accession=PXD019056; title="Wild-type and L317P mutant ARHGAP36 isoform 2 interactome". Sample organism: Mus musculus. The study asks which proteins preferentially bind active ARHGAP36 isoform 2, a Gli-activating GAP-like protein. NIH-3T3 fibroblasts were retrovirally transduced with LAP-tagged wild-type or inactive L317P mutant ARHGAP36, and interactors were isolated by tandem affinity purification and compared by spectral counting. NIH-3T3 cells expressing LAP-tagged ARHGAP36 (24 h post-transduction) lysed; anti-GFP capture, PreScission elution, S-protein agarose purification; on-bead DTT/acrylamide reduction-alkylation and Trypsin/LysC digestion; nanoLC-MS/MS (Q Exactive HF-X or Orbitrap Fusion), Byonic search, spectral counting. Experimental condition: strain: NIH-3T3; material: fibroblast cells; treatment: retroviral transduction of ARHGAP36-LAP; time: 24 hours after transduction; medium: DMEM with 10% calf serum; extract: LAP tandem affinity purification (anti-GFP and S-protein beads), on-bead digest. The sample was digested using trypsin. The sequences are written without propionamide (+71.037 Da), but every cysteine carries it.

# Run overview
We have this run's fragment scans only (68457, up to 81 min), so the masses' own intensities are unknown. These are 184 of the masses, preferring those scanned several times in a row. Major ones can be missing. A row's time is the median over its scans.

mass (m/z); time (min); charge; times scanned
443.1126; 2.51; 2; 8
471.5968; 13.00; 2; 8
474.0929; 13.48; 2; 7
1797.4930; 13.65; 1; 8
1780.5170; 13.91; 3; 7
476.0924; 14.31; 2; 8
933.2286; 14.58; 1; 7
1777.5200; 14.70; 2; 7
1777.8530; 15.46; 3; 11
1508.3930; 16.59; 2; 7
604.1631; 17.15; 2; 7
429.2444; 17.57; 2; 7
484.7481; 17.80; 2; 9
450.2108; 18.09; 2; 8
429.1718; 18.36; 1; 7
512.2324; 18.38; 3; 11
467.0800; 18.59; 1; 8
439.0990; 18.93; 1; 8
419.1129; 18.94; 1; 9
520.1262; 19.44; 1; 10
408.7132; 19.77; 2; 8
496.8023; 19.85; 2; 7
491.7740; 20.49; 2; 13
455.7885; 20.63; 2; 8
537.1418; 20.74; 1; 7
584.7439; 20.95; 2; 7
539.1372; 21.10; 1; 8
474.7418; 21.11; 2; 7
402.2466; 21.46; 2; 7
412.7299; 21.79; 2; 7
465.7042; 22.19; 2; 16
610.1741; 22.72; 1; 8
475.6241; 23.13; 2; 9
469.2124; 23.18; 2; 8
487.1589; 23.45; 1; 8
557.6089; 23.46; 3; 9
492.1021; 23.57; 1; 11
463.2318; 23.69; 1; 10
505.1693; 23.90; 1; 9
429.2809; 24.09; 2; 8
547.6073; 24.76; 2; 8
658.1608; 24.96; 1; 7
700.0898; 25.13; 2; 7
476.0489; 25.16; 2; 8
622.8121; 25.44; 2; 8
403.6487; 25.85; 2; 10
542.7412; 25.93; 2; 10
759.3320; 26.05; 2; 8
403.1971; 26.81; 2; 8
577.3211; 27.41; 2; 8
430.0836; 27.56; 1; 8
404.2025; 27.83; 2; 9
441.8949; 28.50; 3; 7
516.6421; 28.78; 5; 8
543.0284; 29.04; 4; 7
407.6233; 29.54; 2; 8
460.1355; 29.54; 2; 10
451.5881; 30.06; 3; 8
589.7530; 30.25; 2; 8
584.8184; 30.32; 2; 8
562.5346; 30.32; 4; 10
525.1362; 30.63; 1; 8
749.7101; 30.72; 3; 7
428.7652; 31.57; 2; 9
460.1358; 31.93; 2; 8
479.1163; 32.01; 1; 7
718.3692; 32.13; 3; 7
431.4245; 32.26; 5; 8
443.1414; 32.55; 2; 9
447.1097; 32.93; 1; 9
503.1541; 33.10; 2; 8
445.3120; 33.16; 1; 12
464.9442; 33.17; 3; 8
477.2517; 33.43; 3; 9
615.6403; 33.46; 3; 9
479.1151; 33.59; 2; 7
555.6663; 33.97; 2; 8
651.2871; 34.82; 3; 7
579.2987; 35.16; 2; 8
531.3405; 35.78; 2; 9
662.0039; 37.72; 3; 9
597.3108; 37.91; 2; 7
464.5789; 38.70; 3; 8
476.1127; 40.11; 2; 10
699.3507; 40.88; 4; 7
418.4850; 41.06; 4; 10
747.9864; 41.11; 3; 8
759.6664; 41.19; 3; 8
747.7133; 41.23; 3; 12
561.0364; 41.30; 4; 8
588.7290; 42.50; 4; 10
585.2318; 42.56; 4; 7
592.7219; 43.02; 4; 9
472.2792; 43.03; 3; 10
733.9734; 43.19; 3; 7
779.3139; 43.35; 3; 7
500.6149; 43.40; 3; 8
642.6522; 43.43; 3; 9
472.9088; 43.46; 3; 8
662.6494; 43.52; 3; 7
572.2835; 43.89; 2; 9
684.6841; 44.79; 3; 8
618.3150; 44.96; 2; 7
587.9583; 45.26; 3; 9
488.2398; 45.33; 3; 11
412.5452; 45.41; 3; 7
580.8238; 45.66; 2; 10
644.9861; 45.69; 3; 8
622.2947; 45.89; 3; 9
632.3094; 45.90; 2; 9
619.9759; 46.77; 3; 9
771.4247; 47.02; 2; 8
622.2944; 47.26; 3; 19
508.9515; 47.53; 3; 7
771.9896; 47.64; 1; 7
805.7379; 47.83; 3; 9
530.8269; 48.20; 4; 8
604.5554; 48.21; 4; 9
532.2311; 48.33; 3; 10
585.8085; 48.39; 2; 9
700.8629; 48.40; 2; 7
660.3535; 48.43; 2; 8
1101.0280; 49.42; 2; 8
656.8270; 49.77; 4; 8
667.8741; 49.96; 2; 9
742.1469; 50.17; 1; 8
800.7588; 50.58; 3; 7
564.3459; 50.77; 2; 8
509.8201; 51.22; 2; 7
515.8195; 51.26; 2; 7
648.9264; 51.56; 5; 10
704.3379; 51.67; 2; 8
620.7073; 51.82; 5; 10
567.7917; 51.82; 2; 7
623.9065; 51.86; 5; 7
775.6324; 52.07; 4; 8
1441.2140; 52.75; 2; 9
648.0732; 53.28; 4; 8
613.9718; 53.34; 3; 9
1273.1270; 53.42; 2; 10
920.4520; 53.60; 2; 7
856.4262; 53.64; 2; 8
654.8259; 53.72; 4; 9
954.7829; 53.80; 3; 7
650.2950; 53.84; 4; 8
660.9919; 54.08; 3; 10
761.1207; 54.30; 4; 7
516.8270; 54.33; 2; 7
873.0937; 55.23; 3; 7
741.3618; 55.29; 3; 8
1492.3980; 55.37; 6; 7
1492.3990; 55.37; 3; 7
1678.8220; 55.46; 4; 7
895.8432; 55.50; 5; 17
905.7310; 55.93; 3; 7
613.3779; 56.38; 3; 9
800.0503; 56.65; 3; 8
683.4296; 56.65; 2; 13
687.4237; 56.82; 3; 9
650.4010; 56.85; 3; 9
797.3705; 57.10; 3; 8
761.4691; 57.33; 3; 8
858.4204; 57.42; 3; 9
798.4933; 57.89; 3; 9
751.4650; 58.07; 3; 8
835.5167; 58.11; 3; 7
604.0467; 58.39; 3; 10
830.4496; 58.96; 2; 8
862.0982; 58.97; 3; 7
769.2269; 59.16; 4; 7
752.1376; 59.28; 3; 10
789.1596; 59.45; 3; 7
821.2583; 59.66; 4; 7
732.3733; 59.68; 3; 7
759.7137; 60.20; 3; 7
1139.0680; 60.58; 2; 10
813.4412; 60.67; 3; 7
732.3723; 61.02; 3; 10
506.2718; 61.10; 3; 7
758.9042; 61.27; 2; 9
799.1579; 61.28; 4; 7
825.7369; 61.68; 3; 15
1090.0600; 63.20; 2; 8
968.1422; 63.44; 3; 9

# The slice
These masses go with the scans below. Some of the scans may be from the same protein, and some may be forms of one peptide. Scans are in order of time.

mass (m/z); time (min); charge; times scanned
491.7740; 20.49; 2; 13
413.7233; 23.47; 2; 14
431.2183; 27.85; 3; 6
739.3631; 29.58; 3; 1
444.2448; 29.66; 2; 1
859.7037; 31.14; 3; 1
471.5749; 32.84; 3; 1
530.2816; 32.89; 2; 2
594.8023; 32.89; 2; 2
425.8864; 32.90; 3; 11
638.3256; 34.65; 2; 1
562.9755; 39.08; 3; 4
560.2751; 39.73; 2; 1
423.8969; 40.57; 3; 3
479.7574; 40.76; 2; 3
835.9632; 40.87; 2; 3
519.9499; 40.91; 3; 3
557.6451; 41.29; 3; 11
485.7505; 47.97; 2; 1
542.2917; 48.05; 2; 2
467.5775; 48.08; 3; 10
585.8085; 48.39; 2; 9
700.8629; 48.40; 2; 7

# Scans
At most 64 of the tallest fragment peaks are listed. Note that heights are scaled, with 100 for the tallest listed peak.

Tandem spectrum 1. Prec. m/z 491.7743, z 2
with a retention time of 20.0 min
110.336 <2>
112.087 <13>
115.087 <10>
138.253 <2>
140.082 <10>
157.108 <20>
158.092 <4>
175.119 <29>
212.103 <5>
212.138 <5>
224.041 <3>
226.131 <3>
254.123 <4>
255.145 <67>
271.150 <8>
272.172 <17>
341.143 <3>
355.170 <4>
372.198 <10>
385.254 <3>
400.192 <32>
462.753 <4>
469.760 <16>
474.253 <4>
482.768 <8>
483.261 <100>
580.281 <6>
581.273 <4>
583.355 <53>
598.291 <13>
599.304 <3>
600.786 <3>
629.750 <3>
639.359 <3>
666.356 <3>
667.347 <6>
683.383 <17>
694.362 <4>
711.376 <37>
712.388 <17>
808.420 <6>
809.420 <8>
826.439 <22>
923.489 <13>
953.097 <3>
Marked peaks:
| m/z | ion |
|---|---|
| 112.087 | immonium R-NH3 |
| 157.108 | y1-H2O |
| 158.092 | y1-NH3 |
| 175.119 | y1 |
| 254.123 | b2-NH3 |
| 255.145 | y2-NH3 |
| 271.150 | b2 |
| 272.172 | y2 |
| 341.143 | int(NEP) |
| 372.198 | a3 |
| 385.254 | y3 |
| 400.192 | b3 |
| 482.768 | prec-H2O++ |
| 483.261 | prec-NH3++ |
| 580.281 | b5-H2O |
| 581.273 | b5-NH3 |
| 583.355 | y5 |
| 598.291 | b5 |
| 683.383 | a6 |
| 711.376 | b6 |
| 712.388 | y6 |
| 808.420 | b7 |
| 809.420 | y7-NH3 |
| 826.439 | y7 |
Rank 1: RNEPTLPR [very strong, 99%]

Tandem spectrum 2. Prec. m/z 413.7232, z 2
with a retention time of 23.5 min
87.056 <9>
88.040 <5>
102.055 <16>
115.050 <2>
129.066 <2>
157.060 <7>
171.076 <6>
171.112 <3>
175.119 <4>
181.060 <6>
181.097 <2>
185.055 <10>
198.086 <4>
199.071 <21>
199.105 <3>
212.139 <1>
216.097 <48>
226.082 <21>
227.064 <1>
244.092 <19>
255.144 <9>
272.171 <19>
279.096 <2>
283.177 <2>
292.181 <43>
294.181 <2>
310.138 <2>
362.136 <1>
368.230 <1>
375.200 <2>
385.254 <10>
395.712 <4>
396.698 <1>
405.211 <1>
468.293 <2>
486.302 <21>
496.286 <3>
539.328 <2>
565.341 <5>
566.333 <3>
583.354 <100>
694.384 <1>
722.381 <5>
Against scan 1, this peptide measures about 156.10 Da lighter. Recurring here: that scan's y1, y2, y3 and y5. Shifted by that mass: that scan's b3 to 244.092 (b2 here).
Marked peaks:
| m/z | ion |
|---|---|
| 87.056 | a1 |
| 102.055 | immonium E |
| 175.119 | y1 |
| 216.097 | a2 |
| 226.082 | b2-H2O |
| 227.064 | b2-NH3 |
| 244.092 | b2 |
| 255.144 | y2-NH3 |
| 272.171 | y2 |
| 283.177 | y5-H2O++ |
| 292.181 | y5++ |
| 368.230 | y3-NH3 |
| 385.254 | y3 |
| 405.211 | prec-NH3++ |
| 468.293 | y4-H2O |
| 486.302 | y4 |
| 565.341 | y5-H2O |
| 566.333 | y5-NH3 |
| 583.354 | y5 |
| 694.384 | y6-H2O |
Rank 1: NEPTLPR [very strong, 99%]

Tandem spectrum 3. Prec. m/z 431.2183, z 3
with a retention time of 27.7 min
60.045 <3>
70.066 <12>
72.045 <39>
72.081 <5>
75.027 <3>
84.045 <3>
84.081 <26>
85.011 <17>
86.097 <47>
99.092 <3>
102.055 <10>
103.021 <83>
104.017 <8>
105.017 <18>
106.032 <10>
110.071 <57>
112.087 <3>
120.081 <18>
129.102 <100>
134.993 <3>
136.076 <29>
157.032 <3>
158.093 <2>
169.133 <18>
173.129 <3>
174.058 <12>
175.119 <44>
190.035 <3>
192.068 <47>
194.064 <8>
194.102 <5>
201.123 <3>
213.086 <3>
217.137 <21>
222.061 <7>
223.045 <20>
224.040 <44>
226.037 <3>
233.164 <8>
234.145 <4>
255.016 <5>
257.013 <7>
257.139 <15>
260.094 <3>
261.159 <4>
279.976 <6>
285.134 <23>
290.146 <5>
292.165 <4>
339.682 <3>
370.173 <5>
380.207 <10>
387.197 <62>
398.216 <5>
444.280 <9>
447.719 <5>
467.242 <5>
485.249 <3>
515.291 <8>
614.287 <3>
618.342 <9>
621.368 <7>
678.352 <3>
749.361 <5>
Marked peaks: no ion series assigned
Rank 1: not identified

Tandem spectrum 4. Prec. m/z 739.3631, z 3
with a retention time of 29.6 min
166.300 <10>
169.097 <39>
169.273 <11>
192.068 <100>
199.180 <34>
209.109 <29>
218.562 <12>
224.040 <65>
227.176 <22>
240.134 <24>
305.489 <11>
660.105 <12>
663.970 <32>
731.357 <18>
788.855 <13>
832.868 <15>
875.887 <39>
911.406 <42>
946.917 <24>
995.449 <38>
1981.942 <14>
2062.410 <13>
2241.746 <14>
Marked peaks:
| m/z | ion |
|---|---|
| 199.180 | a2 |
| 227.176 | b2 |
| 663.970 | y20+++ |
| 788.855 | y15++ |
| 875.887 | y17++ |
| 911.406 | y18++ |
| 946.917 | y19++ |
| 995.449 | y20++ |
Rank 1: LLPAASSDAESGTGSSDREPIR [strong, 90%]

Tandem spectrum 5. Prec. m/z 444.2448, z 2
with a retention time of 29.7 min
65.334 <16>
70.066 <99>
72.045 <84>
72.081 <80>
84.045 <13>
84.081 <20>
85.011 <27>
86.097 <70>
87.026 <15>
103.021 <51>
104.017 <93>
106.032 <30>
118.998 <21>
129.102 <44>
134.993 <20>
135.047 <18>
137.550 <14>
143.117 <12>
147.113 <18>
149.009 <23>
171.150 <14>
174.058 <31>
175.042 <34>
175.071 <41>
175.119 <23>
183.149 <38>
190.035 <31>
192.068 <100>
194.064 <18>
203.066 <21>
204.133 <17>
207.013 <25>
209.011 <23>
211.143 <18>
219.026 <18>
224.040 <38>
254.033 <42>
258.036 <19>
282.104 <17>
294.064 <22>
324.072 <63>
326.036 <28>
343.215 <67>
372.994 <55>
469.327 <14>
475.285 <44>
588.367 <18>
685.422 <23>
Marked peaks:
| m/z | ion |
|---|---|
| 70.066 | immonium P |
| 84.081 | immonium K-NH3 |
| 86.097 | immonium L/I |
| 129.102 | y1-H2O |
| 147.113 | y1 |
| 175.071 | a2 |
| 203.066 | b2 |
| 204.133 | y2 |
| 282.104 | b3-H2O |
| 343.215 | y7++ |
| 475.285 | y5 |
| 588.367 | y6 |
| 685.422 | y7 |
Rank 1: DSPIGTLGK [very strong, 99%]

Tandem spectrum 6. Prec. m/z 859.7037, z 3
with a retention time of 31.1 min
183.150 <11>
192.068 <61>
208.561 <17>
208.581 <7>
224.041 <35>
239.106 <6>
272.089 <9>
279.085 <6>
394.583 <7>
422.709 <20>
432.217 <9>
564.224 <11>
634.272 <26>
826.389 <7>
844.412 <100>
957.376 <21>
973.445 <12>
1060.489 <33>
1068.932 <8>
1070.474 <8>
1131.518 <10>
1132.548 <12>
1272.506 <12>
Marked peaks:
| m/z | ion |
|---|---|
| 422.709 | y7++ |
| 432.217 | y3 |
| 634.272 | y5 |
| 826.389 | y7-H2O |
| 844.412 | y7 |
| 957.376 | b9 |
| 973.445 | y8 |
| 1060.489 | y9 |
| 1070.474 | b10 |
| 1131.518 | y10 |
| 1272.506 | b12 |
Rank 1: INHTDSSSDLSDCASEPLSDEQR [strong, 90%]

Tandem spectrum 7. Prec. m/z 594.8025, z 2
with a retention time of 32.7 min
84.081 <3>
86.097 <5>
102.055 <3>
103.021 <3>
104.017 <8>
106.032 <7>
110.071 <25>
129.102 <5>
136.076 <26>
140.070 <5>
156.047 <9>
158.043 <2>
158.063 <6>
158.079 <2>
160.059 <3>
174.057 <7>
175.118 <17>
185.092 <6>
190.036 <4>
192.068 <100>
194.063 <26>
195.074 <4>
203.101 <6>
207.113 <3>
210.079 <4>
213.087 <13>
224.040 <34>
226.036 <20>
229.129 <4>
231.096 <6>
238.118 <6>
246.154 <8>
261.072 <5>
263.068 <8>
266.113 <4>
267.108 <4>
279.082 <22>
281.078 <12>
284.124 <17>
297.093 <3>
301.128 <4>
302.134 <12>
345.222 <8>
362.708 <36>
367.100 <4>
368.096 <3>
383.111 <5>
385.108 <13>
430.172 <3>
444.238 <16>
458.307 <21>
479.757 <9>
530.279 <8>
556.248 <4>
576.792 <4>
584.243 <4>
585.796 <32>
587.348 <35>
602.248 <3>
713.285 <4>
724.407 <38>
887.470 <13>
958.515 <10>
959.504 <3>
Marked peaks:
| m/z | ion |
|---|---|
| 86.097 | immonium L/I |
| 102.055 | a1 |
| 110.071 | immonium H |
| 136.076 | immonium Y |
| 175.118 | y1 |
| 203.101 | a2 |
| 213.087 | b2-H2O |
| 229.129 | y2-NH3 |
| 231.096 | b2 |
| 246.154 | y2 |
| 267.108 | int(HE) |
| 284.124 | b3-H2O |
| 301.128 | int(YH) |
| 302.134 | b3 |
| 345.222 | y3 |
| 362.708 | y6++ |
| 430.172 | int(YHE) |
| 444.238 | y7++ |
| 458.307 | y4 |
| 479.757 | y8++ |
| 530.279 | y9++ |
| 584.243 | b5-H2O |
| 585.796 | prec-H2O++ |
| 587.348 | y5 |
| 602.248 | b5 |
| 713.285 | b6-H2O |
| 724.407 | y6 |
| 887.470 | y7 |
| 958.515 | y8 |
Rank 1: ETAYHELVAR [very strong, 99%]

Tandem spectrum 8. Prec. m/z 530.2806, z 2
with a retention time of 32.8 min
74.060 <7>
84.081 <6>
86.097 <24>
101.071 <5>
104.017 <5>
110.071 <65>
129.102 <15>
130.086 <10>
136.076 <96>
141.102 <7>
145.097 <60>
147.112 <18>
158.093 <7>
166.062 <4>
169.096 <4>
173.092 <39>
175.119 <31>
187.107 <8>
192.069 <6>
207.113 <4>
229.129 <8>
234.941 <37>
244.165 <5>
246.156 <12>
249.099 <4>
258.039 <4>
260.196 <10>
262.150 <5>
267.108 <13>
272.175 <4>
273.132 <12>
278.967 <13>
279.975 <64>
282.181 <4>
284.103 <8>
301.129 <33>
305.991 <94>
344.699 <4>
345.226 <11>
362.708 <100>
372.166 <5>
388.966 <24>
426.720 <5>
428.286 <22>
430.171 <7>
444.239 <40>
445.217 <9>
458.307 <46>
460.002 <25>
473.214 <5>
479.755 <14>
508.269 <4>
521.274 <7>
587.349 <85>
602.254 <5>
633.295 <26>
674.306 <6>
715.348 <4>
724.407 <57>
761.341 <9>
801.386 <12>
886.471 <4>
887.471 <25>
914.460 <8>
Relative to scan 7, this peptide measures about 129.04 Da lighter. The peaks in common include that scan's y3, y4, y5, y6, y6++, y7, y7++ and y8++. Shifted by that mass: that scan's b3 to 173.092 (b2 here), b5 to 473.214 (b4 here).
Marked peaks:
| m/z | ion |
|---|---|
| 74.060 | a1 |
| 86.097 | immonium L/I |
| 110.071 | immonium H |
| 136.076 | immonium Y |
| 145.097 | a2 |
| 158.093 | y1-NH3 |
| 173.092 | b2 |
| 175.119 | y1 |
| 229.129 | y2-NH3 |
| 246.156 | y2 |
| 249.099 | int(HE-H2O) |
| 267.108 | int(HE) |
| 273.132 | int(YH-CO) |
| 301.129 | int(YH) |
| 345.226 | y3 |
| 362.708 | y6++ |
| 372.166 | int(AYH) |
| 430.171 | int(YHE) |
| 444.239 | y7++ |
| 445.217 | a4 |
| 458.307 | y4 |
| 473.214 | b4 |
| 479.755 | y8++ |
| 521.274 | prec-H2O++ |
| 587.349 | y5 |
| 602.254 | b5 |
| 724.407 | y6 |
| 887.471 | y7 |
Rank 1: TAYHELVAR [very strong, 99%]

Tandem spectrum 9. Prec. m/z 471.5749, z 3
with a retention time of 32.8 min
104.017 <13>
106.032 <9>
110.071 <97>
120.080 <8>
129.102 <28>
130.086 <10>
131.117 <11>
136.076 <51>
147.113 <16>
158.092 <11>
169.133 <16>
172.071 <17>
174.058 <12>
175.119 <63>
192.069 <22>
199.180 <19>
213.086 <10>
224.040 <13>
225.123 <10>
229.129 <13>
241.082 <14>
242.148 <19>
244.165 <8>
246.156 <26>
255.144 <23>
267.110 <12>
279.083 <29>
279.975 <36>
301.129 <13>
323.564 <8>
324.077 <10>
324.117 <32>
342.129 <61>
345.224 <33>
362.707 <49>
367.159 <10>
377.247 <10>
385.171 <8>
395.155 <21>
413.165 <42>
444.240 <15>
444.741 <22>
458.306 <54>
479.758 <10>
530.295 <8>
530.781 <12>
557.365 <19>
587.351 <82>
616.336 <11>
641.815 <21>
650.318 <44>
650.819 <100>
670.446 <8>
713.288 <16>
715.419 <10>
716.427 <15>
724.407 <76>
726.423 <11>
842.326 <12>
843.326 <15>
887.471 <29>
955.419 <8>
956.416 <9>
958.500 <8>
Marked peaks:
| m/z | ion |
|---|---|
| 110.071 | immonium H |
| 136.076 | immonium Y |
| 158.092 | y1-NH3 |
| 175.119 | y1 |
| 213.086 | int(Q(-17.03)E-CO) |
| 225.123 | b2 |
| 229.129 | y2-NH3 |
| 241.082 | int(Q(-17.03)E) |
| 246.156 | y2 |
| 267.110 | int(HE) |
| 301.129 | int(YH) |
| 324.117 | int(Q(-17.03)ET-H2O) |
| 342.129 | int(Q(-17.03)ET) |
| 345.224 | y3 |
| 362.707 | y6++ |
| 413.165 | int(Q(-17.03)ETA) |
| 444.240 | y7++ |
| 458.306 | y4 |
| 479.758 | y8++ |
| 587.351 | y5 |
| 650.318 | y11++ |
| 724.407 | y6 |
| 887.471 | y7 |
| 955.419 | b8 |
| 956.416 | b8 iso1 |
| 958.500 | y8 |
Rank 1: LQ(-17.03)ETAYHELVAR [weak, 40%]

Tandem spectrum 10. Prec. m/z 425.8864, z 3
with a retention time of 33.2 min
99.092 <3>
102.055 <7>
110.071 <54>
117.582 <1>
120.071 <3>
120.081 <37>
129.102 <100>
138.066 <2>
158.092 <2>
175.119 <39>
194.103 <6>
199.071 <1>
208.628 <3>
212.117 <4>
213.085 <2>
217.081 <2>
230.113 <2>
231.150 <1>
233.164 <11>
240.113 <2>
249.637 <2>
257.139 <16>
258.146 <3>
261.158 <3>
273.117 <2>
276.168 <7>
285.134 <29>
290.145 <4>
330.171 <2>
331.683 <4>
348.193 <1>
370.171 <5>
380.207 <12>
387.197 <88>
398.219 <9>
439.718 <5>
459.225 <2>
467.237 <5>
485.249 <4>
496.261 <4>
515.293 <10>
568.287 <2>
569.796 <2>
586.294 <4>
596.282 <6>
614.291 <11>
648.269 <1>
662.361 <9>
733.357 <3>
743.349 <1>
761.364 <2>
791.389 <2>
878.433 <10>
Marked peaks:
| m/z | ion |
|---|---|
| 102.055 | immonium E |
| 110.071 | immonium H |
| 120.081 | immonium F |
| 158.092 | y1-NH3 |
| 175.119 | y1 |
| 194.103 | y3++ |
| 199.071 | int(SE-H2O) |
| 213.085 | int(PD) |
| 217.081 | int(SE) |
| 233.164 | int(FL-CO) |
| 249.637 | y4-NH3++ |
| 257.139 | a2 |
| 258.146 | y4++ |
| 261.158 | int(FL) |
| 273.117 | y2-NH3 |
| 276.168 | int(FK) |
| 285.134 | b2 |
| 290.145 | y2 |
| 331.683 | y5++ |
| 348.193 | int(FLS) |
| 370.171 | y3-NH3 |
| 380.207 | b3-H2O |
| 387.197 | y3 |
| 398.219 | b3 |
| 439.718 | y7++ |
| 467.237 | b4-H2O |
| 485.249 | b4 |
| 496.261 | y8++ |
| 515.293 | y4 |
| 569.796 | y9++ |
| 586.294 | a5 |
| 596.282 | b5-H2O |
| 614.291 | b5 |
| 662.361 | y5 |
| 743.349 | b6-H2O |
| 761.364 | b6 |
| 878.433 | y7 |
Rank 1: HFLSEFKPDR [very strong, 99%]

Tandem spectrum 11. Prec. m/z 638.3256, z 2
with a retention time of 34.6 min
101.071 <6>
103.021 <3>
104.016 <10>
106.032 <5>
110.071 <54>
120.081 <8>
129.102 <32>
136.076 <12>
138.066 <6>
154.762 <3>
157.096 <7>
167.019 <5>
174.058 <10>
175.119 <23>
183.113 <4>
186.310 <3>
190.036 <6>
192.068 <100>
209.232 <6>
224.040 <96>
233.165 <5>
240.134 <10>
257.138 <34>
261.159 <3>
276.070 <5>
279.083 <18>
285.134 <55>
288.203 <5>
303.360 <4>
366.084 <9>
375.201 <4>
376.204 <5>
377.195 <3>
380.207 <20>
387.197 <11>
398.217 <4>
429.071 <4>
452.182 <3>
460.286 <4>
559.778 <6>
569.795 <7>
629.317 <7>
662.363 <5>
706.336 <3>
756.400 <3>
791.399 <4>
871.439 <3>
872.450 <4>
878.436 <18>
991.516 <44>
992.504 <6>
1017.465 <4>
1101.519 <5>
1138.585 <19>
Same neutral mass as scan 10, in a different charge state. Recurring here: that scan's b2, b3, y1, y3, y5, y7 and y9++.
Marked peaks:
| m/z | ion |
|---|---|
| 110.071 | immonium H |
| 120.081 | immonium F |
| 175.119 | y1 |
| 233.165 | int(FL-CO) |
| 257.138 | a2 |
| 261.159 | int(FL) |
| 285.134 | b2 |
| 380.207 | b3-H2O |
| 387.197 | y3 |
| 398.217 | b3 |
| 569.795 | y9++ |
| 629.317 | prec-H2O++ |
| 662.363 | y5 |
| 791.399 | y6 |
| 871.439 | b7-H2O |
| 878.436 | y7 |
| 991.516 | y8 |
| 1101.519 | b9 |
| 1138.585 | y9 |
Rank 1: HFLSEFKPDR [very strong, 99%]

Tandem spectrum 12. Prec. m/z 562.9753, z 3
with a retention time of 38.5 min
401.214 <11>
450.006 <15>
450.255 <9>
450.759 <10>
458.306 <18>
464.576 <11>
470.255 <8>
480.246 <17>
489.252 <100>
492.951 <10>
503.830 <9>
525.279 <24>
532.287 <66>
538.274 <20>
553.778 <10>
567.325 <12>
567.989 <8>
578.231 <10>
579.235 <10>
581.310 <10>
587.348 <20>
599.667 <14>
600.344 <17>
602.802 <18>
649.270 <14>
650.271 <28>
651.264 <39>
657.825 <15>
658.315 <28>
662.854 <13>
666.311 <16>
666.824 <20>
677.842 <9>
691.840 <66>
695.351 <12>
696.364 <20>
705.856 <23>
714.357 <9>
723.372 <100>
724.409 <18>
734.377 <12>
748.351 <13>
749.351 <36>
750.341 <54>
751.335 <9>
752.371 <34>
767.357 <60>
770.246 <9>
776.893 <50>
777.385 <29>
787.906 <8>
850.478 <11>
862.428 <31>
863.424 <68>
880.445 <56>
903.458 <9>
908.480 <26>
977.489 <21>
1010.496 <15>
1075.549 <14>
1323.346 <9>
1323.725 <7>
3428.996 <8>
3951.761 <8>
Marked peaks:
| m/z | ion |
|---|---|
| 458.306 | y4 |
| 525.279 | y13+++ |
| 538.274 | y9++ |
| 587.348 | y5 |
| 602.802 | y10++ |
| 657.825 | y11-H2O++ |
| 658.315 | y11-NH3++ |
| 662.854 | b11-H2O++ |
| 666.824 | y11++ |
| 714.357 | y12-H2O++ |
| 723.372 | y12++ |
| 903.458 | y7 |
| 1075.549 | y9 |
Rank 1: LKLQETAYH(+15.99)ELVAR [very weak, 25%]

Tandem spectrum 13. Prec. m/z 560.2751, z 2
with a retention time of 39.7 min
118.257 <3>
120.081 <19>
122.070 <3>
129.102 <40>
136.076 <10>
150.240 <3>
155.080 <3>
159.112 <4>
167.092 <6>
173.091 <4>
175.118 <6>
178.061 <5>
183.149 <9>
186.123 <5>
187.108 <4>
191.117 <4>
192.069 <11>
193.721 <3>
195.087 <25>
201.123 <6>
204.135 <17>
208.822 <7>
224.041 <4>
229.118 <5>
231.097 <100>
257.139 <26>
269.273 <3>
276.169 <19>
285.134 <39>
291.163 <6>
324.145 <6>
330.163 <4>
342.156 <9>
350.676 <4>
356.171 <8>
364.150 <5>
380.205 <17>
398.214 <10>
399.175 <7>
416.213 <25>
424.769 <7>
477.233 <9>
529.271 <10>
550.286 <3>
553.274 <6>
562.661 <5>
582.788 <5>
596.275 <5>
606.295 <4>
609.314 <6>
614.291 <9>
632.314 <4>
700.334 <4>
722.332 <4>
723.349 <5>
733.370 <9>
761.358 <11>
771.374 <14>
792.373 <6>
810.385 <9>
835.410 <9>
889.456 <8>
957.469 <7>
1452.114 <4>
Against scan 11, this peptide measures about 156.10 Da lighter. Recurring here: scan 11's b2 and b3. Shifted by that mass: scan 11's y3 to 231.097 (y2 here), y7 to 722.332 (y6 here), y8 to 835.410 (y7 here).
Marked peaks:
| m/z | ion |
|---|---|
| 120.081 | immonium F |
| 231.097 | y2 |
| 257.139 | a2 |
| 285.134 | b2 |
| 330.163 | int(LSE) |
| 364.150 | int(SEF) |
| 380.205 | b3-H2O |
| 398.214 | b3 |
| 477.233 | int(FLSE) |
| 596.275 | b5-H2O |
| 614.291 | b5 |
| 722.332 | y6 |
| 761.358 | b6 |
| 835.410 | y7 |
| 889.456 | b7 |
Rank 1: HFLSEFKPD [very strong, 98%]

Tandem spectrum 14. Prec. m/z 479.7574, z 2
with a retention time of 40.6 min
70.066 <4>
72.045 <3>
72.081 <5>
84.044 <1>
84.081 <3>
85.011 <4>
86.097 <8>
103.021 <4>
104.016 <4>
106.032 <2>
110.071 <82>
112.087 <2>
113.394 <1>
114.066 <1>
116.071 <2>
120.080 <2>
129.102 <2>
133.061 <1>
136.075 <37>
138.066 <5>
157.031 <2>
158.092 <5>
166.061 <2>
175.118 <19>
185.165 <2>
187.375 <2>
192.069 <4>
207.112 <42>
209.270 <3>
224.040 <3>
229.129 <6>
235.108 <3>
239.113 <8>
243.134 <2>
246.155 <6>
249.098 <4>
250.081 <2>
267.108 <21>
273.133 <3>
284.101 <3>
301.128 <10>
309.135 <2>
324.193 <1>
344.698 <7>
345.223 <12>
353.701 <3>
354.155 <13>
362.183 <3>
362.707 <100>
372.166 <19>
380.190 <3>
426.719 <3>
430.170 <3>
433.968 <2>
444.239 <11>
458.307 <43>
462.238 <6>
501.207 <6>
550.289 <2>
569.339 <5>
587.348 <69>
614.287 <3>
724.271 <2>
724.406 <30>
Compared with scan 8, the neutral mass is about 101.05 Da lighter. Shared peaks include scan 8's y1, y2, y3, y4, y5, y6, y6++ and y7++. Shifted by that mass: that scan's b4 to 372.166 (b3 here), b5 to 501.207 (b4 here).
Marked peaks:
| m/z | ion |
|---|---|
| 72.081 | immonium V |
| 84.044 | immonium E-H2O |
| 86.097 | immonium L/I |
| 110.071 | immonium H |
| 112.087 | immonium R-NH3 |
| 136.075 | immonium Y |
| 158.092 | y1-NH3 |
| 175.118 | y1 |
| 207.112 | a2 |
| 229.129 | y2-NH3 |
| 235.108 | b2 |
| 239.113 | int(HE-CO) |
| 243.134 | int(EL) |
| 246.155 | y2 |
| 249.098 | int(HE-H2O) |
| 267.108 | int(HE) |
| 273.133 | int(YH-CO) |
| 301.128 | int(YH) |
| 345.223 | y3 |
| 353.701 | y6-H2O++ |
| 354.155 | b3-H2O |
| 362.183 | int(HEL-H2O) |
| 362.707 | y6++ |
| 372.166 | b3 |
| 380.190 | int(HEL) |
| 430.170 | int(YHE) |
| 444.239 | y7++ |
| 458.307 | y4 |
| 501.207 | b4 |
| 569.339 | y5-H2O |
| 587.348 | y5 |
| 614.287 | b5 |
| 724.406 | y6 |
Rank 1: AYHELVAR [very strong, 99%]

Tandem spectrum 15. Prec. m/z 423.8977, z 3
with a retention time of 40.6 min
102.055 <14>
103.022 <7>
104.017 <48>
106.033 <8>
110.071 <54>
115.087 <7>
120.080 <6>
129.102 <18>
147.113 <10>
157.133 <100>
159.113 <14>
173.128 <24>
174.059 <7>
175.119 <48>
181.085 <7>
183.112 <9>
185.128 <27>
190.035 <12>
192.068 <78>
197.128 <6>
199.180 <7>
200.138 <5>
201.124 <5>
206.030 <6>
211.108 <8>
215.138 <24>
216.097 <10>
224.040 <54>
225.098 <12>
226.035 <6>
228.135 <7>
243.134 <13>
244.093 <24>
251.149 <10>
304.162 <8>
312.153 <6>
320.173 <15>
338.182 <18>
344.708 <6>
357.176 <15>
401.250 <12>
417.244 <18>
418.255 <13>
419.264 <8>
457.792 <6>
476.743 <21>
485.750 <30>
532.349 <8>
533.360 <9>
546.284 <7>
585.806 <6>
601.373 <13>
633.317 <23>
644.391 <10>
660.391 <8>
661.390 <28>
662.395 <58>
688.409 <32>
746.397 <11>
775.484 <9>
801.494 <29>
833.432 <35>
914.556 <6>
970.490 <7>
Marked peaks:
| m/z | ion |
|---|---|
| 102.055 | immonium E |
| 110.071 | immonium H |
| 159.113 | a2 |
| 175.119 | y1 |
| 304.162 | y2 |
| 338.182 | int(SIH) |
| 417.244 | y3 |
| 476.743 | y8-H2O++ |
| 485.750 | y8++ |
| 546.284 | y4 |
| 585.806 | y10++ |
| 633.317 | y5 |
| 746.397 | y6 |
| 833.432 | y7 |
| 970.490 | y8 |
Rank 1: VSIHSLSELER [very strong, 99%]

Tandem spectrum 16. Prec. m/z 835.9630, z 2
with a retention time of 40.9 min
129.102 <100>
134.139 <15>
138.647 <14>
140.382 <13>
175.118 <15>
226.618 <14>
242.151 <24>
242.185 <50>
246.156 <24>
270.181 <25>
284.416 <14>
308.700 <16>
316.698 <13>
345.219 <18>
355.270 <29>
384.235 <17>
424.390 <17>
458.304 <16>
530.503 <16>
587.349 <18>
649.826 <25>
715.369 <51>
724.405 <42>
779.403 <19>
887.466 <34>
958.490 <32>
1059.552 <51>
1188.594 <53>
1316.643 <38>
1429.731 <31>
Against scan 7, the neutral mass is about 482.32 Da heavier. Recurring here: scan 7's y1, y2, y3, y4, y5, y6 and y7.
Marked peaks:
| m/z | ion |
|---|---|
| 175.118 | y1 |
| 242.151 | int(LQ) |
| 242.185 | b2 |
| 246.156 | y2 |
| 345.219 | y3 |
| 355.270 | b3 |
| 458.304 | y4 |
| 587.349 | y5 |
| 649.826 | y11-H2O++ |
| 715.369 | y12++ |
| 724.405 | y6 |
| 779.403 | y13++ |
| 887.466 | y7 |
| 958.490 | y8 |
| 1059.552 | y9 |
| 1188.594 | y10 |
| 1316.643 | y11 |
| 1429.731 | y12 |
Rank 1: LKLQETAYHELVAR [very strong, 99%]

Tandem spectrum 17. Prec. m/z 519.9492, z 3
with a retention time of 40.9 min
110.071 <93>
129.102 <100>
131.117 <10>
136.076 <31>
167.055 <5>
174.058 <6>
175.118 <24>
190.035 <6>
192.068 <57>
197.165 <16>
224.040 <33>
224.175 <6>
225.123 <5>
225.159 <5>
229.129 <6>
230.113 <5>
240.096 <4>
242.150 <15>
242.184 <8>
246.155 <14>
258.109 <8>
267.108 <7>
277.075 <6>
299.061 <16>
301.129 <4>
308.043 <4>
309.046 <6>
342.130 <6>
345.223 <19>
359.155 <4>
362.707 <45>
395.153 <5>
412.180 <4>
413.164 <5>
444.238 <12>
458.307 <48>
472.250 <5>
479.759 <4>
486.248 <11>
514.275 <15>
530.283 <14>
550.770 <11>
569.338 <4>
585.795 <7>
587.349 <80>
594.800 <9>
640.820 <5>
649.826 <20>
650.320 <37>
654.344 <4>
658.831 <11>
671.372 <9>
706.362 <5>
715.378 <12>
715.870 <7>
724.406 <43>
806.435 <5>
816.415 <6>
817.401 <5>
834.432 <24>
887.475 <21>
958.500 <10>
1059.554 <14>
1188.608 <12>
Against scan 16, the neutral mass is about 113.09 Da lighter. Shared peaks include scan 16's y4, y5, y6, y7, y8, y9, y10 and y12++. Shifted by that mass: scan 16's b3 to 242.184 (b2 here).
Marked peaks:
| m/z | ion |
|---|---|
| 110.071 | immonium H |
| 136.076 | immonium Y |
| 175.118 | y1 |
| 224.175 | b2-H2O |
| 225.159 | b2-NH3 |
| 229.129 | y2-NH3 |
| 230.113 | int(QE-CO) |
| 240.096 | int(QE-H2O) |
| 242.150 | int(LQ) |
| 242.184 | b2 |
| 246.155 | y2 |
| 258.109 | int(QE) |
| 267.108 | int(HE) |
| 301.129 | int(YH) |
| 345.223 | y3 |
| 359.155 | int(QET) |
| 362.707 | y6++ |
| 444.238 | y7++ |
| 458.307 | y4 |
| 479.759 | y8++ |
| 486.248 | b8++ |
| 514.275 | prec-NH3+++ |
| 530.283 | y9++ |
| 550.770 | b9++ |
| 569.338 | y5-H2O |
| 585.795 | y10-H2O++ |
| 587.349 | y5 |
| 594.800 | y10++ |
| 649.826 | y11-H2O++ |
| 650.320 | y11-NH3++ |
| 654.344 | b6-NH3 |
| 658.831 | y11++ |
| 671.372 | b6 |
| 706.362 | y12-H2O++ |
| 715.378 | y12++ |
| 724.406 | y6 |
| 806.435 | a7 |
| 816.415 | b7-H2O |
| 817.401 | b7-NH3 |
| 834.432 | b7 |
| 887.475 | y7 |
| 958.500 | y8 |
| 1059.554 | y9 |
| 1188.608 | y10 |
Rank 1: KLQETAYHELVAR [very strong, 99%]

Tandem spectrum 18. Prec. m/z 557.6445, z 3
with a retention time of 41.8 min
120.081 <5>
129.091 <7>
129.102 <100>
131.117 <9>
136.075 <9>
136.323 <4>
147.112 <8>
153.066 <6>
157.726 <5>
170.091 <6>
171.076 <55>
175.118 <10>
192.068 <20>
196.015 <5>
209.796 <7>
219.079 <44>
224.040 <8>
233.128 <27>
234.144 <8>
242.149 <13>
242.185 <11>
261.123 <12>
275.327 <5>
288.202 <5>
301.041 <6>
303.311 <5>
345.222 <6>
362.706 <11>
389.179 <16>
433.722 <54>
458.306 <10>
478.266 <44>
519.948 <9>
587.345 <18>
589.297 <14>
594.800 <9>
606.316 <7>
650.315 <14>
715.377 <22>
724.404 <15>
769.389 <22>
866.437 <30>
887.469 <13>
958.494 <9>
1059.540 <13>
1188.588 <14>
Same neutral mass as scan 16, in a different charge state. The peaks in common include scan 16's y4, y5, y6, y7, y8, y9, y10 and y12++.
Marked peaks:
| m/z | ion |
|---|---|
| 136.075 | immonium Y |
| 175.118 | y1 |
| 242.185 | b2 |
| 345.222 | y3 |
| 362.706 | y6++ |
| 458.306 | y4 |
| 519.948 | y13+++ |
| 587.345 | y5 |
| 594.800 | y10++ |
| 650.315 | y11-NH3++ |
| 715.377 | y12++ |
| 724.404 | y6 |
| 887.469 | y7 |
| 958.494 | y8 |
| 1059.540 | y9 |
| 1188.588 | y10 |
Rank 1: LKLQETAYHELVAR [very strong, 99%]

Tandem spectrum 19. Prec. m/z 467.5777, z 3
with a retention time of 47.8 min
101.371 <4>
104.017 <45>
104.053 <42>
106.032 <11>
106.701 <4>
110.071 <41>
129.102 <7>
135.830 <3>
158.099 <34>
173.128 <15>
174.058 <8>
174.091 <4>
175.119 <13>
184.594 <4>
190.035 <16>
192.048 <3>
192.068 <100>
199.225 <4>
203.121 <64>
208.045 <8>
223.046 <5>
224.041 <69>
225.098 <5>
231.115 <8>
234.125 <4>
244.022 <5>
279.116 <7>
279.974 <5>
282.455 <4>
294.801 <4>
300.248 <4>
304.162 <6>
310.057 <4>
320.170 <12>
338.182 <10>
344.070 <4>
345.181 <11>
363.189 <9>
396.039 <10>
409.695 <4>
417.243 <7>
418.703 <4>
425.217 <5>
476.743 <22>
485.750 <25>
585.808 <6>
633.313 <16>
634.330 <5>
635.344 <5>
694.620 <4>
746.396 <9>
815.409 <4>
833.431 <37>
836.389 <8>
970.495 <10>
Against scan 15, this peptide measures about 131.04 Da heavier. The peaks in common include that scan's y2, y3, y5, y6, y7, y8, y8++ and y10++.
Marked peaks:
| m/z | ion |
|---|---|
| 104.053 | immonium M |
| 110.071 | immonium H |
| 175.119 | y1 |
| 203.121 | a2 |
| 231.115 | b2 |
| 304.162 | y2 |
| 320.170 | int(SIH-H2O) |
| 338.182 | int(SIH) |
| 417.243 | y3 |
| 476.743 | y8-H2O++ |
| 485.750 | y8++ |
| 585.808 | y10++ |
| 633.313 | y5 |
| 635.344 | y11++ |
| 746.396 | y6 |
| 833.431 | y7 |
| 970.495 | y8 |
Rank 1: MVSIHSLSELER [very strong, 99%]

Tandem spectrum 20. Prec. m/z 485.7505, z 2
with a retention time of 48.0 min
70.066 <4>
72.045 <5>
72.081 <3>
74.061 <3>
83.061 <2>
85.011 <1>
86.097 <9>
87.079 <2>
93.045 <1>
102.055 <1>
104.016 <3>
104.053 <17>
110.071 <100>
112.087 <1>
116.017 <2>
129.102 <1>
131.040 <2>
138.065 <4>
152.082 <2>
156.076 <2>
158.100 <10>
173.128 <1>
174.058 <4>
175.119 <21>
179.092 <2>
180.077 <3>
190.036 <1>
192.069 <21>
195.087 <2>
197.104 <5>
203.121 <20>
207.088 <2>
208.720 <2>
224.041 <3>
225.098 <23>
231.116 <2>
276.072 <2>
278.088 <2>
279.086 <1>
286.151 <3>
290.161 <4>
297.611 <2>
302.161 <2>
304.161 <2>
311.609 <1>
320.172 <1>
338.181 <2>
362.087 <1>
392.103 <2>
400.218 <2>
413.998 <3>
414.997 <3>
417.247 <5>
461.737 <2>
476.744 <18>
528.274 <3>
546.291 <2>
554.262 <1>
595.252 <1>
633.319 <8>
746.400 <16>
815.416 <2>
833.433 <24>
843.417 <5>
Against scan 15, this peptide measures about 299.18 Da lighter. The peaks in common include scan 15's y1, y2, y3, y4, y5, y6 and y7.
Marked peaks:
| m/z | ion |
|---|---|
| 86.097 | immonium L/I |
| 102.055 | immonium E |
| 110.071 | immonium H |
| 112.087 | immonium R-NH3 |
| 175.119 | y1 |
| 197.104 | a2 |
| 207.088 | b2-H2O |
| 225.098 | b2 |
| 286.151 | y2-H2O |
| 304.161 | y2 |
| 320.172 | b3-H2O |
| 338.181 | b3 |
| 400.218 | y3-NH3 |
| 417.247 | y3 |
| 476.744 | prec-H2O++ |
| 528.274 | y4-H2O |
| 546.291 | y4 |
| 633.319 | y5 |
| 746.400 | y6 |
| 815.416 | y7-H2O |
| 833.433 | y7 |
Rank 1: HSLSELER [very strong, 99%]

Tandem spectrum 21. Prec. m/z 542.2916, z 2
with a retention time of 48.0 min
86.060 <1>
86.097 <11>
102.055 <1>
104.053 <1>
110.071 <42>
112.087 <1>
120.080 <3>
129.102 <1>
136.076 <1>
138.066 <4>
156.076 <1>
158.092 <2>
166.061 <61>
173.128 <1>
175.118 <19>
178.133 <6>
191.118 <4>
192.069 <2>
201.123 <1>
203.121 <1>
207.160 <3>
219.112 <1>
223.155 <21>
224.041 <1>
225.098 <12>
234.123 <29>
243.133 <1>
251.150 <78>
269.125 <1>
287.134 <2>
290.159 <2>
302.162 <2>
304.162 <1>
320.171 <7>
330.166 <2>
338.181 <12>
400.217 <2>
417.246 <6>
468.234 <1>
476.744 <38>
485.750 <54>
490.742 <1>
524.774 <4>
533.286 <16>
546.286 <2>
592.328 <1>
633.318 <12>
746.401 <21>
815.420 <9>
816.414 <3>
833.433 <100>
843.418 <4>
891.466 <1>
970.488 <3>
Relative to scan 20, this peptide measures about 113.08 Da heavier. The peaks in common include scan 20's y1, y2, y3, y4, y5, y6 and y7. Shifted by that mass: scan 20's b2 to 338.181 (b3 here).
Marked peaks:
| m/z | ion |
|---|---|
| 86.097 | immonium L/I |
| 102.055 | immonium E |
| 110.071 | immonium H |
| 112.087 | immonium R-NH3 |
| 158.092 | y1-NH3 |
| 173.128 | int(SL-CO) |
| 175.118 | y1 |
| 201.123 | int(SL) |
| 223.155 | a2 |
| 225.098 | int(HS) |
| 243.133 | int(EL) |
| 251.150 | b2 |
| 287.134 | y2-NH3 |
| 304.162 | y2 |
| 320.171 | b3-H2O |
| 330.166 | int(LSE) |
| 338.181 | b3 |
| 400.217 | y3-NH3 |
| 417.246 | y3 |
| 476.744 | y8-H2O++ |
| 485.750 | y8++ |
| 533.286 | prec-H2O++ |
| 546.286 | y4 |
| 633.318 | y5 |
| 746.401 | y6 |
| 815.420 | y7-H2O |
| 816.414 | y7-NH3 |
| 833.433 | y7 |
| 970.488 | y8 |
Rank 1: IHSLSELER [very strong, 99%]

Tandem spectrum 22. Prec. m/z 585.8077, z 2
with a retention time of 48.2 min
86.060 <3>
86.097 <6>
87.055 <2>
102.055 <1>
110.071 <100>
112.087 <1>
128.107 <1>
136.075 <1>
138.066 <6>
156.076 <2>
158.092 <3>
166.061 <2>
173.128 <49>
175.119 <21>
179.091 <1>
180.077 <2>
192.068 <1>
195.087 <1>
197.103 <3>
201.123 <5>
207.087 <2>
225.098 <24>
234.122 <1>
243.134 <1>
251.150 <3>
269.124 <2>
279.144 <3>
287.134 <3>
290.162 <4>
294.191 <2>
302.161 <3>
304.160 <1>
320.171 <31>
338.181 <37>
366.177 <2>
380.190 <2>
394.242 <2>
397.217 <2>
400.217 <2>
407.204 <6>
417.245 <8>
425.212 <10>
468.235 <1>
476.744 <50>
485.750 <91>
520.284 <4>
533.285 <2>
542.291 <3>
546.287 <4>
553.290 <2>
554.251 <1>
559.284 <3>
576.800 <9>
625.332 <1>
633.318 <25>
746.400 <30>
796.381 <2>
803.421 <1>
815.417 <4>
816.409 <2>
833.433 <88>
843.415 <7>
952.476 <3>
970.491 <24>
Against scan 21, the neutral mass is about 87.03 Da heavier. The peaks in common include scan 21's y2, y3, y4, y5, y6, y7, y8 and y8++. Moved by the same mass: that scan's b2 to 338.181 (b3 here), b3 to 425.212 (b4 here).
Marked peaks:
| m/z | ion |
|---|---|
| 86.097 | immonium L/I |
| 102.055 | immonium E |
| 110.071 | immonium H |
| 112.087 | immonium R-NH3 |
| 158.092 | y1-NH3 |
| 173.128 | a2 |
| 175.119 | y1 |
| 197.103 | int(HS-CO) |
| 201.123 | b2 |
| 207.087 | int(HS-H2O) |
| 225.098 | int(HS) |
| 243.134 | int(EL) |
| 251.150 | int(IH) |
| 287.134 | y2-NH3 |
| 304.160 | y2 |
| 320.171 | b3-H2O |
| 338.181 | b3 |
| 397.217 | a4 |
| 400.217 | y3-NH3 |
| 407.204 | b4-H2O |
| 417.245 | y3 |
| 425.212 | b4 |
| 476.744 | y8-H2O++ |
| 485.750 | y8++ |
| 520.284 | b5-H2O |
| 533.285 | y9-H2O++ |
| 542.291 | y9++ |
| 546.287 | y4 |
| 576.800 | prec-H2O++ |
| 625.332 | b6 |
| 633.318 | y5 |
| 746.400 | y6 |
| 815.417 | y7-H2O |
| 816.409 | y7-NH3 |
| 833.433 | y7 |
| 952.476 | y8-H2O |
| 970.491 | y8 |
Rank 1: SIHSLSELER [very strong, 99%]

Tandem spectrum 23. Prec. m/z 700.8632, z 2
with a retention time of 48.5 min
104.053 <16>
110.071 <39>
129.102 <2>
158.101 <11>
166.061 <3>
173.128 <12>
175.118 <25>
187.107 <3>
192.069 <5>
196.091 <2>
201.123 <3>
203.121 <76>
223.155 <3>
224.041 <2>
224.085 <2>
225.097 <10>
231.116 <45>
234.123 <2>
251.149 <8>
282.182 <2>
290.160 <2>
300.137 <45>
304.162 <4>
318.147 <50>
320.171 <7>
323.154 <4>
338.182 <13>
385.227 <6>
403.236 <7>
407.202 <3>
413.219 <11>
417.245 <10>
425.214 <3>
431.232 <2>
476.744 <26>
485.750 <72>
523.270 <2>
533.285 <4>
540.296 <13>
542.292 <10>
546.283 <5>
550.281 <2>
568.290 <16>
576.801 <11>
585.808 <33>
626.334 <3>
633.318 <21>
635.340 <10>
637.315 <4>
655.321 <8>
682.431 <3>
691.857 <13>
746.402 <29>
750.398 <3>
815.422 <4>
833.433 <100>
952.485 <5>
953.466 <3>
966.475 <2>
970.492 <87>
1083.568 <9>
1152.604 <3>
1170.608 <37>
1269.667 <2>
The same neutral mass as scan 19, at another charge. The peaks in common include that scan's y3, y5, y6, y7, y8, y8++, y10++ and y11++.
Marked peaks:
| m/z | ion |
|---|---|
| 104.053 | immonium M |
| 110.071 | immonium H |
| 173.128 | int(SI-CO) |
| 175.118 | y1 |
| 187.107 | int(VS) |
| 201.123 | int(SI) |
| 203.121 | a2 |
| 223.155 | int(IH-CO) |
| 225.097 | int(HS) |
| 231.116 | b2 |
| 251.149 | int(IH) |
| 300.137 | b3-H2O |
| 304.162 | y2 |
| 318.147 | b3 |
| 320.171 | int(SIH-H2O) |
| 338.182 | int(SIH) |
| 403.236 | a4 |
| 413.219 | b4-H2O |
| 417.245 | y3 |
| 425.214 | int(SIHS) |
| 431.232 | b4 |
| 476.744 | y8-H2O++ |
| 485.750 | y8++ |
| 533.285 | y9-H2O++ |
| 540.296 | a5 |
| 542.292 | y9++ |
| 546.283 | y4 |
| 550.281 | b5-H2O |
| 568.290 | b5 |
| 576.801 | y10-H2O++ |
| 585.808 | y10++ |
| 626.334 | y11-H2O++ |
| 633.318 | y5 |
| 635.340 | y11++ |
| 637.315 | b6-H2O |
| 655.321 | b6 |
| 691.857 | prec-H2O++ |
| 746.402 | y6 |
| 750.398 | b7-H2O |
| 815.422 | y7-H2O |
| 833.433 | y7 |
| 952.485 | y8-H2O |
| 953.466 | y8-NH3 |
| 966.475 | b9-H2O |
| 970.492 | y8 |
| 1083.568 | y9 |
| 1152.604 | y10-H2O |
| 1170.608 | y10 |
| 1269.667 | y11 |
Rank 1: MVSIHSLSELER [very strong, 99%]

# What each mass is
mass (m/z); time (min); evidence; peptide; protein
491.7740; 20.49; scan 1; RNEPTLPR; Arhgap36
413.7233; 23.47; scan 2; NEPTLPR; Arhgap36
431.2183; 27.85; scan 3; no label; -
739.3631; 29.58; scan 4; LLPAASSDAESGTGSSDREPIR; Mtcl1
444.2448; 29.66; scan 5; DSPIGTLGK; Mtcl1
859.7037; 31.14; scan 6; INHTDSSSDLSDCASEPLSDEQR; Mtcl1
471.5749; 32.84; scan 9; LQ(-17.03)ETAYHELVAR (only a guess); Arhgap36, if the peptide is right
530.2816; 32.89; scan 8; TAYHELVAR; Arhgap36
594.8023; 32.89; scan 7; ETAYHELVAR; Arhgap36
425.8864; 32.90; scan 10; HFLSEFKPDR; Arhgap36
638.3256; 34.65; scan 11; HFLSEFKPDR; Arhgap36
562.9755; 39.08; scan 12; LKLQETAYH(+15.99)ELVAR (only a guess); Arhgap36, if the peptide is right
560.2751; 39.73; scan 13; HFLSEFKPD; Arhgap36
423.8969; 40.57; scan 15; VSIHSLSELER; Arhgap36
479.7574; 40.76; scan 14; AYHELVAR; Arhgap36
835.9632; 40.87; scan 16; LKLQETAYHELVAR; Arhgap36
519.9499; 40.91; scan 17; KLQETAYHELVAR; Arhgap36
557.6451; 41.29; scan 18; LKLQETAYHELVAR; Arhgap36
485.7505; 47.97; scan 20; HSLSELER; Arhgap36
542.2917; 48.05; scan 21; IHSLSELER; Arhgap36
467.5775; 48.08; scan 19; MVSIHSLSELER; Arhgap36
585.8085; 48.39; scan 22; SIHSLSELER; Arhgap36
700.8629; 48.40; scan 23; MVSIHSLSELER; Arhgap36

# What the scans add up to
- Scans 1, 2, 7, 8, 10, 11, 13, 14, 15, 16, 17, 18, 19, 20, 21, 22 and 23: 14 peptides of Rho GTPase-activating protein 36 (Arhgap36, B1AUC7). These scans cover residues 37-72 and 158-165 of its 590 residues. Scans 9 and 12 may belong here too.
- Scans 4, 5 and 6: 3 peptides of Microtubule cross-linking factor 1 (Mtcl1, Q3UHU5). These scans cover residues 195-239 and 912-920 of its 1945 residues.